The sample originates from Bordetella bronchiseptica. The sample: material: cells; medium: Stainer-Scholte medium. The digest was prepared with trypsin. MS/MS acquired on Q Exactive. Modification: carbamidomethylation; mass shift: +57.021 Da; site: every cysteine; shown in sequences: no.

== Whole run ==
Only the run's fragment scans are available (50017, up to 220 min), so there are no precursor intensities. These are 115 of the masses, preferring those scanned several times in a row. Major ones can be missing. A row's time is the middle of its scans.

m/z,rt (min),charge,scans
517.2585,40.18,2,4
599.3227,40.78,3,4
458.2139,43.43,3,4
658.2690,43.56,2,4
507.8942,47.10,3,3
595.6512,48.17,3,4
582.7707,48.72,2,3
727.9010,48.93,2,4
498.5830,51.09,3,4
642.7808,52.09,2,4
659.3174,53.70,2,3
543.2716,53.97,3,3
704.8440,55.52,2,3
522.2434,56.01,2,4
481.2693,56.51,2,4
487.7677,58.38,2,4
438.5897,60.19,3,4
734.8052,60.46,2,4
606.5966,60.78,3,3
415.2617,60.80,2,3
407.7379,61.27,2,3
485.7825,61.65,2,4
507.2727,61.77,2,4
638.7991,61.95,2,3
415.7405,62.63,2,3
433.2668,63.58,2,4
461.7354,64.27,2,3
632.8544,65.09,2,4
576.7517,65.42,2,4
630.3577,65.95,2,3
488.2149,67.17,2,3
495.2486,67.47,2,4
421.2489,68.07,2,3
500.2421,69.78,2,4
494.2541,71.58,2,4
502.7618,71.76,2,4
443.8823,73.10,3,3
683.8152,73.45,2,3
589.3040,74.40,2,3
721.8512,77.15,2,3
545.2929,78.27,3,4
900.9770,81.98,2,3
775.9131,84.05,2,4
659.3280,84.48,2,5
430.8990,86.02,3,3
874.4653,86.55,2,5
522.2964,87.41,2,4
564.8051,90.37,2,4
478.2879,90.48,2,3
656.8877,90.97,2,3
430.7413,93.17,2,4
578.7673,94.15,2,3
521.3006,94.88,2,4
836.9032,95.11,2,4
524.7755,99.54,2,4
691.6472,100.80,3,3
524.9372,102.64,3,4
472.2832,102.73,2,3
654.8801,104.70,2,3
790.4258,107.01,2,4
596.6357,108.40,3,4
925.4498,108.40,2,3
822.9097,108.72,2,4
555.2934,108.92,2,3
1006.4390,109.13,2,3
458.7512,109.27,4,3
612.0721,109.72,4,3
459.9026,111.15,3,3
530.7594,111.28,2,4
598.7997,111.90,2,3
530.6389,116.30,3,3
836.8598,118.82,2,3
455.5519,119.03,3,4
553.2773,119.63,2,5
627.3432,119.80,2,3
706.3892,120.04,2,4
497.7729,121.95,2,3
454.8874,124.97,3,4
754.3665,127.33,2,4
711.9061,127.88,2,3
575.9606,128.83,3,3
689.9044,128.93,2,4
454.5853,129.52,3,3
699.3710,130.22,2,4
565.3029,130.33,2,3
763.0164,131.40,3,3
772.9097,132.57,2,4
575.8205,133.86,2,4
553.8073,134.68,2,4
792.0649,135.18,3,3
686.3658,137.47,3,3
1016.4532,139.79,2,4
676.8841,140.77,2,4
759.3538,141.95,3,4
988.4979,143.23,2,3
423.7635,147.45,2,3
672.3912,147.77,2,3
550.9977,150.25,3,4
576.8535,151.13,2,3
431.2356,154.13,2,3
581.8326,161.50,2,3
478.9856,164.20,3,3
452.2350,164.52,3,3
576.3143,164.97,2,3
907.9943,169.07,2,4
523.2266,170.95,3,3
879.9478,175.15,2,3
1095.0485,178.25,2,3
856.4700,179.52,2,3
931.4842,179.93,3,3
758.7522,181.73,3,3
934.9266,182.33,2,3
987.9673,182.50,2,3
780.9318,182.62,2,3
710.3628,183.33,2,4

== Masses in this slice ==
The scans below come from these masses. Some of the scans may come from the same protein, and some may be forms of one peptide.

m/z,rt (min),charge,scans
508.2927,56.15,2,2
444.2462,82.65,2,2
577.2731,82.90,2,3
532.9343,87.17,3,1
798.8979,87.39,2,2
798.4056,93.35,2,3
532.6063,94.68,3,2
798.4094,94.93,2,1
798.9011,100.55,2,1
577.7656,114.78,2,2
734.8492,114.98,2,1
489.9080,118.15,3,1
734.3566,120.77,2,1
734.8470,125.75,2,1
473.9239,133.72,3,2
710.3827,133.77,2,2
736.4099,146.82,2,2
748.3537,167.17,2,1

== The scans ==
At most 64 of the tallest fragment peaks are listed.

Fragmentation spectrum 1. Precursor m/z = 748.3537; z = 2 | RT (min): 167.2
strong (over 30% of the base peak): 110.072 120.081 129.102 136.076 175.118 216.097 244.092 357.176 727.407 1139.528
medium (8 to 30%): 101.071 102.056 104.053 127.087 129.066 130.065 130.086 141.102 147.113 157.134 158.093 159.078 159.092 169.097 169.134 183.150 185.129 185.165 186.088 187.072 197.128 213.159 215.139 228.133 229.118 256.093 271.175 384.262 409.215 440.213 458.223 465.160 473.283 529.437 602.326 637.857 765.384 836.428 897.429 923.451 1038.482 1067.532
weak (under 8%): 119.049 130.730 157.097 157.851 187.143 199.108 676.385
Putative peptide: [Formyl]-SGALTDSAYENAIR
Conf.: 85%
From: 5-methyltetrahydropteroyltriglutamate--homocysteine methyltransferase (metE, Q7WKM7)
Interpreted peaks:
101.07	internal GA-CO
102.06	imm(E)
129.07	internal GA
136.08	imm(Y)
157.13	internal AL-CO
158.09	y1-NH3+
159.08	internal SA
175.12	y1+
185.13	internal AL
186.09	internal NA
187.14	internal LT-CO
197.13	internal LT-H2O
215.14	internal LT
216.10	a3+
244.09	b3+
271.18	y2-NH3+
357.18	b4+
440.21	b5-H2O+
458.22	b5+
473.28	y4+
602.33	y5+
765.38	y6+
836.43	y7+
923.45	y8+
1038.48	y9+
1139.53	y10+

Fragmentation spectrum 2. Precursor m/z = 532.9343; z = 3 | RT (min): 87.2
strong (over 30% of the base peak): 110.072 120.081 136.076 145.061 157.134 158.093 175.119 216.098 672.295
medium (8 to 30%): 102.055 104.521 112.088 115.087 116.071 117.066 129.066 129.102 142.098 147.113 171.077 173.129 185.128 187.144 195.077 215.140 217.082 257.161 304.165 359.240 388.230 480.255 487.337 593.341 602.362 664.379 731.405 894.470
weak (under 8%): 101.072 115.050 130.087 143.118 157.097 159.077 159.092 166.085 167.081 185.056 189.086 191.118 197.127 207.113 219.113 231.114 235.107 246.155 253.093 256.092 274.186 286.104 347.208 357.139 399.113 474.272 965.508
Putative peptide: SGALTDSAYEN[Deamidated]AIRK
Conf.: 99%
From: 5-methyltetrahydropteroyltriglutamate--homocysteine methyltransferase (metE, Q7WKM7)
Interpreted peaks:
102.06	imm(E)
112.09	imm(R-NH3)
117.07	a2+
129.10	y1-H2O+
130.09	y1-NH3+
136.08	imm(Y)
145.06	b2+
147.11	y1+
216.10	b3+
487.34	y4+
602.36	y5+
731.41	y6+
894.47	y7+
965.51	y8+

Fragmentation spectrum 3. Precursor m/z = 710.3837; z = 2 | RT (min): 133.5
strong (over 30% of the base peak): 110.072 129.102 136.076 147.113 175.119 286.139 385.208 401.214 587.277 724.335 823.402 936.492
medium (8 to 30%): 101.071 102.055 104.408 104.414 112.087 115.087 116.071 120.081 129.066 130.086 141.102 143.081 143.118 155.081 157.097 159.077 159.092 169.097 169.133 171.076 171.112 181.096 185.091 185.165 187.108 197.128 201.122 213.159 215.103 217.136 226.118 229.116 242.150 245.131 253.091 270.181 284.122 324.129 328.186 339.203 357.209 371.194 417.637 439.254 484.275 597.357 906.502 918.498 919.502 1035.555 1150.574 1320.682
Putative peptide: VGLDVLVHGEPER
Conf.: 99%
From: 5-methyltetrahydropteroyltriglutamate--homocysteine methyltransferase (metE, Q7WKM7)
Interpreted peaks:
102.06	imm(E)
110.07	imm(H)
112.09	imm(R-NH3)
129.10	a2+
143.12	internal GL-CO
157.10	b2+
171.11	internal GL
175.12	y1+
185.17	internal VL-CO
187.11	internal DV-CO
201.12	internal LD-CO
213.16	internal VL
215.10	internal DV
229.12	internal LD
270.18	b3+
284.12	internal GEP
286.14	internal GLD
324.13	internal HGE
328.19	internal LDV
357.21	a4+
385.21	b4+
401.21	y3+
484.28	b5+
587.28	y5+
597.36	b6+
724.34	y6+
823.40	y7+
936.49	y8+
1035.56	y9+
1150.57	y10+
1320.68	y12+

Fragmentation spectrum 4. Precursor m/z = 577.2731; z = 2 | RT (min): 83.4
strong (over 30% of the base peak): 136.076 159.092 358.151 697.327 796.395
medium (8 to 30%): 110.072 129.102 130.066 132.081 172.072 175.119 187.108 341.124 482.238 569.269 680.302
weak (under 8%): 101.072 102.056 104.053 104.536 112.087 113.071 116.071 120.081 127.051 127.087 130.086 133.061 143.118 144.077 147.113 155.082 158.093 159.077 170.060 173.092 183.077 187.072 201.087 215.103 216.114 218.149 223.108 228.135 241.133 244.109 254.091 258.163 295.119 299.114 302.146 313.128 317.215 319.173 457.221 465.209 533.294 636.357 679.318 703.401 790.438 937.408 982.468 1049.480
Putative peptide: NGWVQSYGSR
Conf.: 99%
From: 5-methyltetrahydropteroyltriglutamate--homocysteine methyltransferase (metE, Q7WKM7)
Interpreted peaks:
101.07	imm(Q)
112.09	imm(R-NH3)
136.08	imm(Y)
144.08	a2+
158.09	y1-NH3+
159.09	imm(W)
172.07	b2+
175.12	y1+
216.11	internal GW-CO
228.14	internal VQ
244.11	internal GW
302.15	y3-NH3+
319.17	y3+
341.12	b3-NH3+
358.15	b3+
457.22	b4+
465.21	y4-NH3+
482.24	y4+
569.27	y5+
679.32	y6-H2O+
680.30	y6-NH3+
697.33	y6+
796.40	y7+
982.47	y8+

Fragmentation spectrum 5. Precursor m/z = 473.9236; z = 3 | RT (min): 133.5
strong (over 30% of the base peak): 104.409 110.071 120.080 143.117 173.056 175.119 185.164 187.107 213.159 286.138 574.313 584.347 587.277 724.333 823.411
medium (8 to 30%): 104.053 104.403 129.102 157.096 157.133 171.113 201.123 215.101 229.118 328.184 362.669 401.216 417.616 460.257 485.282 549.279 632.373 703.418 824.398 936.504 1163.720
Same neutral mass as scan 3, in a different charge state and at about the same time. Recurring here: that scan's b2+, y1+, y3+, y5+, y6+, y7+ and y8+.
Putative peptide: VGLDVLVHGEPER
Conf.: 99%
From: 5-methyltetrahydropteroyltriglutamate--homocysteine methyltransferase (metE, Q7WKM7)
Interpreted peaks:
110.07	imm(H)
129.10	a2+
157.10	b2+
175.12	y1+
286.14	internal GLD
328.18	internal LDV
362.67	y6++
401.22	y3+
587.28	y5+
724.33	y6+
823.41	y7+
936.50	y8+

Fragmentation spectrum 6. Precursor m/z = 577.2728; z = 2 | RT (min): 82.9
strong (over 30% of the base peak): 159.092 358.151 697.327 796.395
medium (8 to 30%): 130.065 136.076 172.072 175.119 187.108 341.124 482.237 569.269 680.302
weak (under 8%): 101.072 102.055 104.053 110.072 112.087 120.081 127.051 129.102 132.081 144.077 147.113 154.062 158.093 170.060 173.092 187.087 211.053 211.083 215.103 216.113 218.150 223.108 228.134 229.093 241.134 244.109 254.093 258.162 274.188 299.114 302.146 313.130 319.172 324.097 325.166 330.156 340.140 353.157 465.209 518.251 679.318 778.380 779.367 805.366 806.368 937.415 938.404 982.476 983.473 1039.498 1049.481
Same precursor as scan 4. Recurring here: that scan's b3+, y1+, y3+, y4+, y5+, y6+, y7+ and y8+.
Putative peptide: NGWVQSYGSR
Conf.: 99%
From: 5-methyltetrahydropteroyltriglutamate--homocysteine methyltransferase (metE, Q7WKM7)
Interpreted peaks:
101.07	imm(Q)
112.09	imm(R-NH3)
136.08	imm(Y)
144.08	a2+
154.06	b2-H2O+
158.09	y1-NH3+
159.09	imm(W)
172.07	b2+
175.12	y1+
216.11	internal GW-CO
228.13	internal VQ
244.11	internal GW
302.15	y3-NH3+
319.17	y3+
330.16	a3+
340.14	b3-H2O+
341.12	b3-NH3+
358.15	b3+
465.21	y4-NH3+
482.24	y4+
569.27	y5+
679.32	y6-H2O+
680.30	y6-NH3+
697.33	y6+
778.38	y7-H2O+
779.37	y7-NH3+
796.40	y7+
982.48	y8+
983.47	y8+ iso1
1039.50	y9+

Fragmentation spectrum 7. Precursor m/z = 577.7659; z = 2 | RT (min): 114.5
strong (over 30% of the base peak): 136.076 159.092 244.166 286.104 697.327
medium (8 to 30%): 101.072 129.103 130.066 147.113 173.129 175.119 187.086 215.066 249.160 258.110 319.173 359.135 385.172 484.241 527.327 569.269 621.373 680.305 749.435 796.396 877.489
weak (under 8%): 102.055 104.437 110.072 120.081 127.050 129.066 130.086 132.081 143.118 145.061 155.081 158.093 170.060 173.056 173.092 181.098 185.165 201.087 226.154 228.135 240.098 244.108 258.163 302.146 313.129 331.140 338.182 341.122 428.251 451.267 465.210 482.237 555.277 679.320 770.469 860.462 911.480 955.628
Against scan 4, the neutral mass is about 0.99 Da heavier. The peaks in common include that scan's y1+, y3+, y4+, y5+, y6+ and y7+. Shifted by that mass: scan 4's b2+ to 173.06, b3+ to 359.14.
Putative peptide: N[Deamidated]GWVQSYGSR
Conf.: 98%
From: 5-methyltetrahydropteroyltriglutamate--homocysteine methyltransferase (metE, Q7WKM7)
Interpreted peaks:
101.07	imm(Q)
136.08	imm(Y)
145.06	a2+
158.09	y1-NH3+
159.09	imm(W)
173.06	b2+
175.12	y1+
228.14	internal VQ
244.11	internal GW
302.15	y3-NH3+
319.17	y3+
331.14	a3+
341.12	b3-H2O+
359.14	b3+
465.21	y4-NH3+
482.24	y4+
569.27	y5+
679.32	y6-H2O+
680.31	y6-NH3+
697.33	y6+
796.40	y7+

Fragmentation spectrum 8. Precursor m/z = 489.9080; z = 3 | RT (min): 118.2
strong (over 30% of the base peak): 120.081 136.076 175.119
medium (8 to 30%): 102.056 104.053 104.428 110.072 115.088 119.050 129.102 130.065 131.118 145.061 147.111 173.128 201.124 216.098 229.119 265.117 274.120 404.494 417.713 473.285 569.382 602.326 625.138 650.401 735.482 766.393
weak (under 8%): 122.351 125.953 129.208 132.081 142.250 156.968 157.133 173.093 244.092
Compared with scan 1, the neutral mass is about 27.99 Da lighter. Shared peaks include that scan's y1+, y4+ and y5+. Moved by the same mass: that scan's b3+ to 216.10.
Putative peptide: SGALTDSAYENAIR
Conf.: 90%
From: 5-methyltetrahydropteroyltriglutamate--homocysteine methyltransferase (metE, Q7WKM7)
Interpreted peaks:
102.06	imm(E)
136.08	imm(Y)
145.06	b2+
175.12	y1+
216.10	b3+
473.29	y4+
602.33	y5+

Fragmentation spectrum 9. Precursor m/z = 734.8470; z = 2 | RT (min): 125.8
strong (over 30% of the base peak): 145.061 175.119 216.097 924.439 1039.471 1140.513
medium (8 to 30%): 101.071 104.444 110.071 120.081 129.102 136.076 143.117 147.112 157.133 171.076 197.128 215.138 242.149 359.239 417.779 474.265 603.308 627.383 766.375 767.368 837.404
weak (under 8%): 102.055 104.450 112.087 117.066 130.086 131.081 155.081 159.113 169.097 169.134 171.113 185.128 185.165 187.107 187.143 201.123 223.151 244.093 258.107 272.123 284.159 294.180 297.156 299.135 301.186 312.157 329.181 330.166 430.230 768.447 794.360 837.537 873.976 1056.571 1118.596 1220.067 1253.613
Against scan 8, this peptide measures about 0.98 Da heavier. The peaks in common include that scan's b2+, b3+ and y1+. Shifted by that mass: scan 8's y4+ to 474.27, y5+ to 603.31.
Putative peptide: SGALTDSAYEN[Deamidated]AIR
Conf.: 99%
From: 5-methyltetrahydropteroyltriglutamate--homocysteine methyltransferase (metE, Q7WKM7)
Interpreted peaks:
102.06	imm(E)
112.09	imm(R-NH3)
117.07	a2+
136.08	imm(Y)
145.06	b2+
157.13	internal AL-CO
175.12	y1+
185.13	internal AL
187.14	internal LT-CO
197.13	internal LT-H2O
215.14	internal LT
216.10	b3+
242.15	internal GAL
301.19	a4+
312.16	internal LTD-H2O
329.18	b4+
330.17	internal LTD
359.24	y3+
430.23	b5+
474.27	y4+
603.31	y5+
766.38	y6+
837.40	y7+
924.44	y8+
1039.47	y9+
1140.51	y10+

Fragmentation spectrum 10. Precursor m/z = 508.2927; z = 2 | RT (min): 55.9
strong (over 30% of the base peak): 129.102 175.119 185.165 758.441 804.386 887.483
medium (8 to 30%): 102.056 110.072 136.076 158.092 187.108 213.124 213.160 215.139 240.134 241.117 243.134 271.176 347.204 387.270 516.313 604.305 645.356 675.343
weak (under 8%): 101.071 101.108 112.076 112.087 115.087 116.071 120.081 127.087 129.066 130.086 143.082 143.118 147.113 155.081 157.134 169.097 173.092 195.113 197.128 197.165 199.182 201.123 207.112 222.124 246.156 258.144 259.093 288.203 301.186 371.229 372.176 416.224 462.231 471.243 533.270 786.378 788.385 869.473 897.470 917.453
Putative peptide: KEIEEVIR
Conf.: 99%
From: 5-methyltetrahydropteroyltriglutamate--homocysteine methyltransferase (metE, Q7WKM7)
Interpreted peaks:
101.11	a1+
102.06	imm(E)
112.09	imm(R-NH3)
158.09	y1-NH3+
175.12	y1+
240.13	b2-H2O+
241.12	b2-NH3+
258.14	b2+
271.18	y2-NH3+
288.20	y2+
371.23	b3+
372.18	internal EIE
387.27	y3+
471.24	internal IEEV
516.31	y4+
645.36	y5+
758.44	y6+
869.47	y7-H2O+
887.48	y7+
Another precursor seems to contribute: VLEAAADTAR (2+, m/z 508.77): b2+ 213.16, y2+ 246.16, y3+ 347.20, y4+ 462.23, y5+ 533.27, y6+ 604.31, y7+ 675.34, y8+ 804.39

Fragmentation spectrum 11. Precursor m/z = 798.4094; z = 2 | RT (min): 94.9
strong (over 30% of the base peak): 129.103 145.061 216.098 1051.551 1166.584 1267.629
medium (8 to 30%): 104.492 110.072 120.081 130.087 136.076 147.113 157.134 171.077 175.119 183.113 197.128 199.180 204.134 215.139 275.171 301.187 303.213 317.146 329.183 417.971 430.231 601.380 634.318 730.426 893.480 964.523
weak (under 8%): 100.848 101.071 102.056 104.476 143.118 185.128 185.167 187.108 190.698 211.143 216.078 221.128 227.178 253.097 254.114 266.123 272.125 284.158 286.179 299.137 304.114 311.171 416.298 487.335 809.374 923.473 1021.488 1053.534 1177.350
Against scan 2, the neutral mass is about 0.98 Da lighter. Recurring here: that scan's b2+, b3+, y1+ and y4+. Shifted by that mass: scan 2's y5+ to 601.38, y6+ to 730.43, y7+ to 893.48, y8+ to 964.52.
Putative peptide: SGALTDSAYENAIRK
Conf.: 90%
From: 5-methyltetrahydropteroyltriglutamate--homocysteine methyltransferase (metE, Q7WKM7)
Interpreted peaks:
102.06	imm(E)
129.10	y1-H2O+
130.09	y1-NH3+
136.08	imm(Y)
145.06	b2+
147.11	y1+
157.13	internal AL-CO
185.13	internal AL
197.13	internal LT-H2O
215.14	internal LT
216.10	b3+
301.19	a4+
303.21	y2+
304.11	internal TDS
311.17	b4-H2O+
329.18	b4+
416.30	y3+
430.23	b5+
487.34	y4+
601.38	y5+
634.32	y11++
730.43	y6+
893.48	y7+
964.52	y8+
1051.55	y9+
1166.58	y10+
1267.63	y11+

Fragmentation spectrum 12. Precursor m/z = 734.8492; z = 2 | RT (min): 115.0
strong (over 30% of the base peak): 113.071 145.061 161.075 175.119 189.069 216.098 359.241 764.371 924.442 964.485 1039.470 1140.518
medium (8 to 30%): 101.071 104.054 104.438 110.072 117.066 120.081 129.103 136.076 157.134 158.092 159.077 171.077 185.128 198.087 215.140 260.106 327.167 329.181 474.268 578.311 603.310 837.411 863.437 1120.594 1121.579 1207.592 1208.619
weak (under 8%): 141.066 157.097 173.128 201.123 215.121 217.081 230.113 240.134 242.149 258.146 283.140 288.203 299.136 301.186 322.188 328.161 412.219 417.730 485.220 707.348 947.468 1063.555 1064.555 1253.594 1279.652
Same precursor as scan 9, but 11 min earlier. The peaks in common include that scan's y1+, y3+, y4+, y5+, y7+, y8+, y9+ and y10+.
Putative peptide: SGALTDSAYEN[Deamidated]AIR
Conf.: 99%
From: 5-methyltetrahydropteroyltriglutamate--homocysteine methyltransferase (metE, Q7WKM7)
Interpreted peaks:
117.07	a2+
136.08	imm(Y)
141.07	internal SA-H2O
145.06	b2+
157.13	internal AL-CO
158.09	y1-NH3+
159.08	internal SA
175.12	y1+
185.13	internal AL
198.09	b3-H2O+
215.14	internal LT
216.10	b3+
217.08	internal TD
242.15	internal GAL
288.20	y2+
301.19	a4+
329.18	b4+
359.24	y3+
412.22	b5-H2O+
474.27	y4+
603.31	y5+
837.41	y7+
924.44	y8+
1039.47	y9+
1140.52	y10+
1253.59	y11+

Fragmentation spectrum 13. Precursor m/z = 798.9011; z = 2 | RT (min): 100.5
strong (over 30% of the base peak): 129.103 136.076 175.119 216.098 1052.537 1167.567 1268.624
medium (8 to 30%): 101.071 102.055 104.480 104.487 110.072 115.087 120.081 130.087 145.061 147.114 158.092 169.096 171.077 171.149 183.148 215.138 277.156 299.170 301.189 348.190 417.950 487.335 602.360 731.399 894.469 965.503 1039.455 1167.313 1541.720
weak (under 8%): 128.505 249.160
The same neutral mass as scan 2, in a different charge state, but 13 min later. Shared peaks include that scan's b2+, b3+, y1+, y4+, y5+, y6+, y7+ and y8+.
Putative peptide: SGALTDSAYEN[Deamidated]AIRK
Conf.: 99%
From: 5-methyltetrahydropteroyltriglutamate--homocysteine methyltransferase (metE, Q7WKM7)
Interpreted peaks:
102.06	imm(E)
129.10	y1-H2O+
130.09	y1-NH3+
136.08	imm(Y)
145.06	b2+
147.11	y1+
215.14	internal LT
216.10	b3+
487.34	y4+
602.36	y5+
731.40	y6+
894.47	y7+
965.50	y8+
1052.54	y9+
1167.57	y10+
1268.62	y11+

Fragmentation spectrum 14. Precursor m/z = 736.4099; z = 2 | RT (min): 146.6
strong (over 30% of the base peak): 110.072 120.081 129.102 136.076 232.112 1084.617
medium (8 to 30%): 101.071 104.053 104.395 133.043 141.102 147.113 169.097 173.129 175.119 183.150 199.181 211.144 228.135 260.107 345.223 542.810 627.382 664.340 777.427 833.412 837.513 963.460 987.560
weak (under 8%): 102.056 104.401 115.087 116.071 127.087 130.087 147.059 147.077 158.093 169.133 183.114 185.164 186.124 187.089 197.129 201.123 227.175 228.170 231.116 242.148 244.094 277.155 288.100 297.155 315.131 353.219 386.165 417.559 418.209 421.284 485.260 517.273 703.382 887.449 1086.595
Putative peptide: CVKPPIIFGDVAR
Conf.: 99%
From: 5-methyltetrahydropteroyltriglutamate--homocysteine methyltransferase (metE, Q7WKM7)
Interpreted peaks:
120.08	imm(F)
133.04	a1+
158.09	y1-NH3+
175.12	y1+
232.11	a2+
260.11	b2+
345.22	y3+
421.28	internal PPII
485.26	b4+
517.27	y5+
542.81	y10++
664.34	y6+
777.43	y7+
987.56	y9+
1084.62	y10+

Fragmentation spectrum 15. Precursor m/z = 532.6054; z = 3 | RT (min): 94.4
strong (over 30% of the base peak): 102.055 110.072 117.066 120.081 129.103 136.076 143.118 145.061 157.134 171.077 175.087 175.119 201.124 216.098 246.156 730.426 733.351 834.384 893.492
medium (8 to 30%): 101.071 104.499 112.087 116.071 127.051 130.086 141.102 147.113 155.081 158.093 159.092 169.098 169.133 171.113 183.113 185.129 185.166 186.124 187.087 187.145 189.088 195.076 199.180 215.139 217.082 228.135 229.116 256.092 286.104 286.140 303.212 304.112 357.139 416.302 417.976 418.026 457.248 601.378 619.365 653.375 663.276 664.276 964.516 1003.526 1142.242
Same neutral mass as scan 11, at another charge. Shared peaks include scan 11's b3+, y1+, y2+, y3+, y5+, y6+, y7+ and y8+.
Putative peptide: SGALTDSAYENAIRK
Conf.: 99%
From: 5-methyltetrahydropteroyltriglutamate--homocysteine methyltransferase (metE, Q7WKM7)
Interpreted peaks:
102.06	imm(E)
112.09	imm(R-NH3)
117.07	a2+
127.05	b2-H2O+
129.10	y1-H2O+
130.09	y1-NH3+
136.08	imm(Y)
145.06	b2+
147.11	y1+
216.10	b3+
286.10	internal TDS-H2O
303.21	y2+
304.11	internal TDS
416.30	y3+
601.38	y5+
730.43	y6+
893.49	y7+
964.52	y8+

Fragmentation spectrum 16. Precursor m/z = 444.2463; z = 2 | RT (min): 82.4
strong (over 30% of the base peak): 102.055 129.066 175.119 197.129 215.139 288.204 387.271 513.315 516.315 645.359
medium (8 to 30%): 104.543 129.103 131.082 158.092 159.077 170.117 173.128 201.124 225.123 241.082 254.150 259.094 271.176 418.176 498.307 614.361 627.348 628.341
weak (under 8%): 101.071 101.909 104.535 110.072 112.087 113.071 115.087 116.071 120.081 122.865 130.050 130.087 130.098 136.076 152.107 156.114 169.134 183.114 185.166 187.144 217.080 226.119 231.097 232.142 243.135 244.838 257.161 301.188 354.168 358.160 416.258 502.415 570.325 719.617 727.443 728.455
Compared with scan 10, the neutral mass is about 128.09 Da lighter. Recurring here: scan 10's y1+, y2+, y3+, y4+ and y5+. Moved by the same mass: that scan's b3+ to 243.14 (b2+ here).
Putative peptide: EIEEVIR
Conf.: 99%
From: 5-methyltetrahydropteroyltriglutamate--homocysteine methyltransferase (metE, Q7WKM7)
Interpreted peaks:
102.06	a1+
112.09	imm(R-NH3)
158.09	y1-NH3+
175.12	y1+
215.14	a2+
225.12	b2-H2O+
231.10	internal EE-CO
241.08	internal EE-H2O
243.14	b2+
259.09	internal EE
271.18	y2-NH3+
288.20	y2+
354.17	b3-H2O+
358.16	internal EEV
387.27	y3+
498.31	y4-H2O+
516.32	y4+
627.35	y5-H2O+
645.36	y5+

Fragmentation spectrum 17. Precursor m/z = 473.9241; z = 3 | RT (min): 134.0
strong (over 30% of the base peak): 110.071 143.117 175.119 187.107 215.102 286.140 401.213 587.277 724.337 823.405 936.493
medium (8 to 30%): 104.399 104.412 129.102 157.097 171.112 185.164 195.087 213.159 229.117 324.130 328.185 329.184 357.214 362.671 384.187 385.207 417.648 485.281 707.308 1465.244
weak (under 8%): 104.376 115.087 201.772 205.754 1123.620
Same precursor as scan 5. Shared peaks include that scan's b2+, y1+, y3+, y5+, y6+, y6++, y7+ and y8+.
Putative peptide: VGLDVLVHGEPER
Conf.: 99%
From: 5-methyltetrahydropteroyltriglutamate--homocysteine methyltransferase (metE, Q7WKM7)
Interpreted peaks:
110.07	imm(H)
129.10	a2+
143.12	internal GL-CO
157.10	b2+
171.11	internal GL
175.12	y1+
185.16	internal VL-CO
187.11	internal DV-CO
195.09	internal HG
213.16	internal VL
215.10	internal DV
229.12	internal LD
286.14	internal GLD
324.13	internal HGE
328.19	internal LDV
357.21	a4+
362.67	y6++
384.19	y3-NH3+
385.21	b4+
401.21	y3+
587.28	y5+
707.31	y6-NH3+
724.34	y6+
823.41	y7+
936.49	y8+

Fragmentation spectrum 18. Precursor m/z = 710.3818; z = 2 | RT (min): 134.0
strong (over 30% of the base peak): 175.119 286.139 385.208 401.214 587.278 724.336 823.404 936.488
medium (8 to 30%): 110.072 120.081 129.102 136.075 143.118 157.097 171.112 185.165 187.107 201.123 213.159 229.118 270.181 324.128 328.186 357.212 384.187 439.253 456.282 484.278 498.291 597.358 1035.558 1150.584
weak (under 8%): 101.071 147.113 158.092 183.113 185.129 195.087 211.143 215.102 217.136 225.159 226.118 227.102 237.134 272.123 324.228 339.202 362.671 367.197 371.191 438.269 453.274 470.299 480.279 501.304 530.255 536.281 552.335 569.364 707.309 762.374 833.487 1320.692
The same neutral mass as scan 5, at another charge. Shared peaks include that scan's b2+, y1+, y3+, y5+, y6+, y6++, y7+ and y8+.
Putative peptide: VGLDVLVHGEPER
Conf.: 99%
From: 5-methyltetrahydropteroyltriglutamate--homocysteine methyltransferase (metE, Q7WKM7)
Interpreted peaks:
110.07	imm(H)
129.10	a2+
143.12	internal GL-CO
157.10	b2+
158.09	y1-NH3+
171.11	internal GL
175.12	y1+
185.17	internal VL-CO
187.11	internal DV-CO
195.09	internal HG
201.12	internal LD-CO
213.16	internal VL
215.10	internal DV
227.10	internal EP
229.12	internal LD
237.13	internal VH
270.18	b3+
286.14	internal GLD
324.13	internal HGE
328.19	internal LDV
357.21	a4+
362.67	y6++
367.20	b4-H2O+
384.19	y3-NH3+
385.21	b4+
401.21	y3+
456.28	a5+
484.28	b5+
530.26	y4+
569.36	a6+
587.28	y5+
597.36	b6+
707.31	y6-NH3+
724.34	y6+
823.40	y7+
833.49	b8+
936.49	y8+
1035.56	y9+
1150.58	y10+
1320.69	y12+

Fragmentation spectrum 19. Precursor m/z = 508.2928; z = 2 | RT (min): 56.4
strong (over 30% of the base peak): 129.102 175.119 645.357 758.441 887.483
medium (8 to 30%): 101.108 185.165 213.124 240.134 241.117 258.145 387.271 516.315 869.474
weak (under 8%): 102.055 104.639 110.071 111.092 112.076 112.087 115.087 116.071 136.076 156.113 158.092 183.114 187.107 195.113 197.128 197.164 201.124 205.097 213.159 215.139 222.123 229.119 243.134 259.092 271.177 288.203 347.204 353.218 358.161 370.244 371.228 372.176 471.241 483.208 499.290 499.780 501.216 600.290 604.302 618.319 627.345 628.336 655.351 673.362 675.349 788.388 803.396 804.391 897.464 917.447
Same precursor as scan 10. The peaks in common include that scan's b3+, y1+, y2+, y3+, y4+, y5+, y6+ and y7+.
Putative peptide: KEIEEVIR
Conf.: 99%
From: 5-methyltetrahydropteroyltriglutamate--homocysteine methyltransferase (metE, Q7WKM7)
Interpreted peaks:
101.11	a1+
102.06	imm(E)
112.09	imm(R-NH3)
158.09	y1-NH3+
175.12	y1+
185.17	internal VI-CO
201.12	internal EV-CO
213.16	internal VI
215.14	internal EI-CO
229.12	internal EV
240.13	b2-H2O+
241.12	b2-NH3+
243.13	internal EI
258.15	b2+
259.09	internal EE
271.18	y2-NH3+
288.20	y2+
353.22	b3-H2O+
358.16	internal EEV
370.24	y3-NH3+
371.23	b3+
372.18	internal EIE
387.27	y3+
471.24	internal IEEV
499.29	parent-H2O++
499.78	parent-NH3++
501.22	internal EIEE
516.32	y4+
627.35	y5-H2O+
628.34	y5-NH3+
645.36	y5+
758.44	y6+
869.47	y7-H2O+
887.48	y7+

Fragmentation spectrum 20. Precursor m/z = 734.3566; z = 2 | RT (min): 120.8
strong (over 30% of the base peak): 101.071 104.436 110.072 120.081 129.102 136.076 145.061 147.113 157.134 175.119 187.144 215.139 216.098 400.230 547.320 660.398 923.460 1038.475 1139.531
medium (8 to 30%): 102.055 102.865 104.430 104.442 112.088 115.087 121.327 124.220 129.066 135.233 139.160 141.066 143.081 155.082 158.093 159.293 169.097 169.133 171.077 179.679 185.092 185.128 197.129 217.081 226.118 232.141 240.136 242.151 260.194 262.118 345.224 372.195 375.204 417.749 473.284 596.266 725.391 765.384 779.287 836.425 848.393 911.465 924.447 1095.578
Same neutral mass as scan 8, in a different charge state, but 3 min later. Shared peaks include that scan's b2+, b3+, y1+ and y4+.
Putative peptide: SGALTDSAYENAIR
Conf.: 99%
From: 5-methyltetrahydropteroyltriglutamate--homocysteine methyltransferase (metE, Q7WKM7)
Interpreted peaks:
102.06	imm(E)
112.09	imm(R-NH3)
136.08	imm(Y)
145.06	b2+
158.09	y1-NH3+
175.12	y1+
216.10	b3+
242.15	internal GAL
473.28	y4+
765.38	y6+
836.43	y7+
923.46	y8+
1038.48	y9+
1139.53	y10+

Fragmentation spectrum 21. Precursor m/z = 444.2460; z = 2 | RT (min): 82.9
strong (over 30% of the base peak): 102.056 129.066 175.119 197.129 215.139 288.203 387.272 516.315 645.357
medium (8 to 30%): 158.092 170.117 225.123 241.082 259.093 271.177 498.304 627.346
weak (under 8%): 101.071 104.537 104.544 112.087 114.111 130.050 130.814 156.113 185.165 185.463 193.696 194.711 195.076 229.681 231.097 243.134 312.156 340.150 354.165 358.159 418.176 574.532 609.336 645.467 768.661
The same precursor as scan 16. Recurring here: that scan's b2+, y1+, y2+, y3+, y4+ and y5+.
Putative peptide: EIEEVIR
Conf.: 99%
From: 5-methyltetrahydropteroyltriglutamate--homocysteine methyltransferase (metE, Q7WKM7)
Interpreted peaks:
102.06	a1+
112.09	imm(R-NH3)
158.09	y1-NH3+
175.12	y1+
215.14	a2+
225.12	b2-H2O+
231.10	internal EE-CO
241.08	internal EE-H2O
243.13	b2+
259.09	internal EE
271.18	y2-NH3+
288.20	y2+
340.15	internal EEV-H2O
354.17	b3-H2O+
358.16	internal EEV
387.27	y3+
498.30	y4-H2O+
516.32	y4+
627.35	y5-H2O+
645.36	y5+

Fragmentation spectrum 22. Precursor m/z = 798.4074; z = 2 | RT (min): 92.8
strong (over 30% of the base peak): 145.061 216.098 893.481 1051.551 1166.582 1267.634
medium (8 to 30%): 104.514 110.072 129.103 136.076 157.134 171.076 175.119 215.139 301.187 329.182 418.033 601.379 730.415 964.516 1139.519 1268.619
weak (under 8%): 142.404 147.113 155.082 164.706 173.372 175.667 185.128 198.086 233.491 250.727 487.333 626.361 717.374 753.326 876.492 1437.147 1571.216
The same precursor as scan 11, but 2 min earlier. Shared peaks include that scan's y4+, y5+, y6+, y7+, y8+, y9+, y10+ and y11+.
Putative peptide: SGALTDSAYENAIRK
Conf.: 99%
From: 5-methyltetrahydropteroyltriglutamate--homocysteine methyltransferase (metE, Q7WKM7)
Interpreted peaks:
129.10	y1-H2O+
136.08	imm(Y)
145.06	b2+
147.11	y1+
157.13	internal AL-CO
185.13	internal AL
198.09	b3-H2O+
215.14	internal LT
216.10	b3+
301.19	a4+
329.18	b4+
487.33	y4+
601.38	y5+
717.37	y13-H2O++
730.42	y6+
893.48	y7+
964.52	y8+
1051.55	y9+
1166.58	y10+
1267.63	y11+

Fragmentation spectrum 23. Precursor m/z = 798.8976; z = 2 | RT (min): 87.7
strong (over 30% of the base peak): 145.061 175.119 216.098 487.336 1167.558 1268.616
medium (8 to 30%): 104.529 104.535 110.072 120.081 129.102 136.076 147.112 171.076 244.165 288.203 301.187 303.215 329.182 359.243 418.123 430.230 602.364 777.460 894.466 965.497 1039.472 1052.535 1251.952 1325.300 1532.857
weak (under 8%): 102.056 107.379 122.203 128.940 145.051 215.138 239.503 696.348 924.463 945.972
The same neutral mass as scan 2, at another charge and at about the same time. The peaks in common include that scan's b2+, b3+, y1+, y4+, y5+, y7+ and y8+.
Putative peptide: SGALTDSAYEN[Deamidated]AIRK
Conf.: 99%
From: 5-methyltetrahydropteroyltriglutamate--homocysteine methyltransferase (metE, Q7WKM7)
Interpreted peaks:
102.06	imm(E)
129.10	y1-H2O+
136.08	imm(Y)
145.06	b2+
147.11	y1+
215.14	internal LT
216.10	b3+
301.19	a4+
303.22	y2+
329.18	b4+
430.23	b5+
487.34	y4+
602.36	y5+
894.47	y7+
965.50	y8+
1052.54	y9+
1167.56	y10+
1268.62	y11+

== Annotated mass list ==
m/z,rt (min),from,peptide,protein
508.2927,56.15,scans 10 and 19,KEIEEVIR,metE
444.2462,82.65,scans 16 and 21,EIEEVIR,metE
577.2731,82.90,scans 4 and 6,NGWVQSYGSR,metE
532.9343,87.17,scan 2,SGALTDSAYEN[Deamidated]AIRK,metE
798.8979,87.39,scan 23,SGALTDSAYEN[Deamidated]AIRK,metE
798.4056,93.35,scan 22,SGALTDSAYENAIRK,metE
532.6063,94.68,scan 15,SGALTDSAYENAIRK,metE
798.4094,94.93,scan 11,SGALTDSAYENAIRK,metE
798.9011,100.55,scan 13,SGALTDSAYEN[Deamidated]AIRK,metE
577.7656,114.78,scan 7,N[Deamidated]GWVQSYGSR,metE
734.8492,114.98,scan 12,SGALTDSAYEN[Deamidated]AIR,metE
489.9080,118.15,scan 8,SGALTDSAYENAIR,metE
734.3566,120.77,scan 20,SGALTDSAYENAIR,metE
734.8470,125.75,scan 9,SGALTDSAYEN[Deamidated]AIR,metE
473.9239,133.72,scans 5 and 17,VGLDVLVHGEPER,metE
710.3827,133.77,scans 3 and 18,VGLDVLVHGEPER,metE
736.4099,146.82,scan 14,CVKPPIIFGDVAR,metE
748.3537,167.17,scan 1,[Formyl]-SGALTDSAYENAIR,metE

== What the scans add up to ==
- Scans 1, 2, 3, 4, 5, 6, 7, 8, 9, 10, 11, 12, 13, 14, 15, 16, 17, 18, 19, 20, 21, 22 and 23: 7 peptides of 5-methyltetrahydropteroyltriglutamate--homocysteine methyltransferase (metE, Q7WKM7). These scans cover residues 460-481, 486-498 and 517-539 of its 764 residues.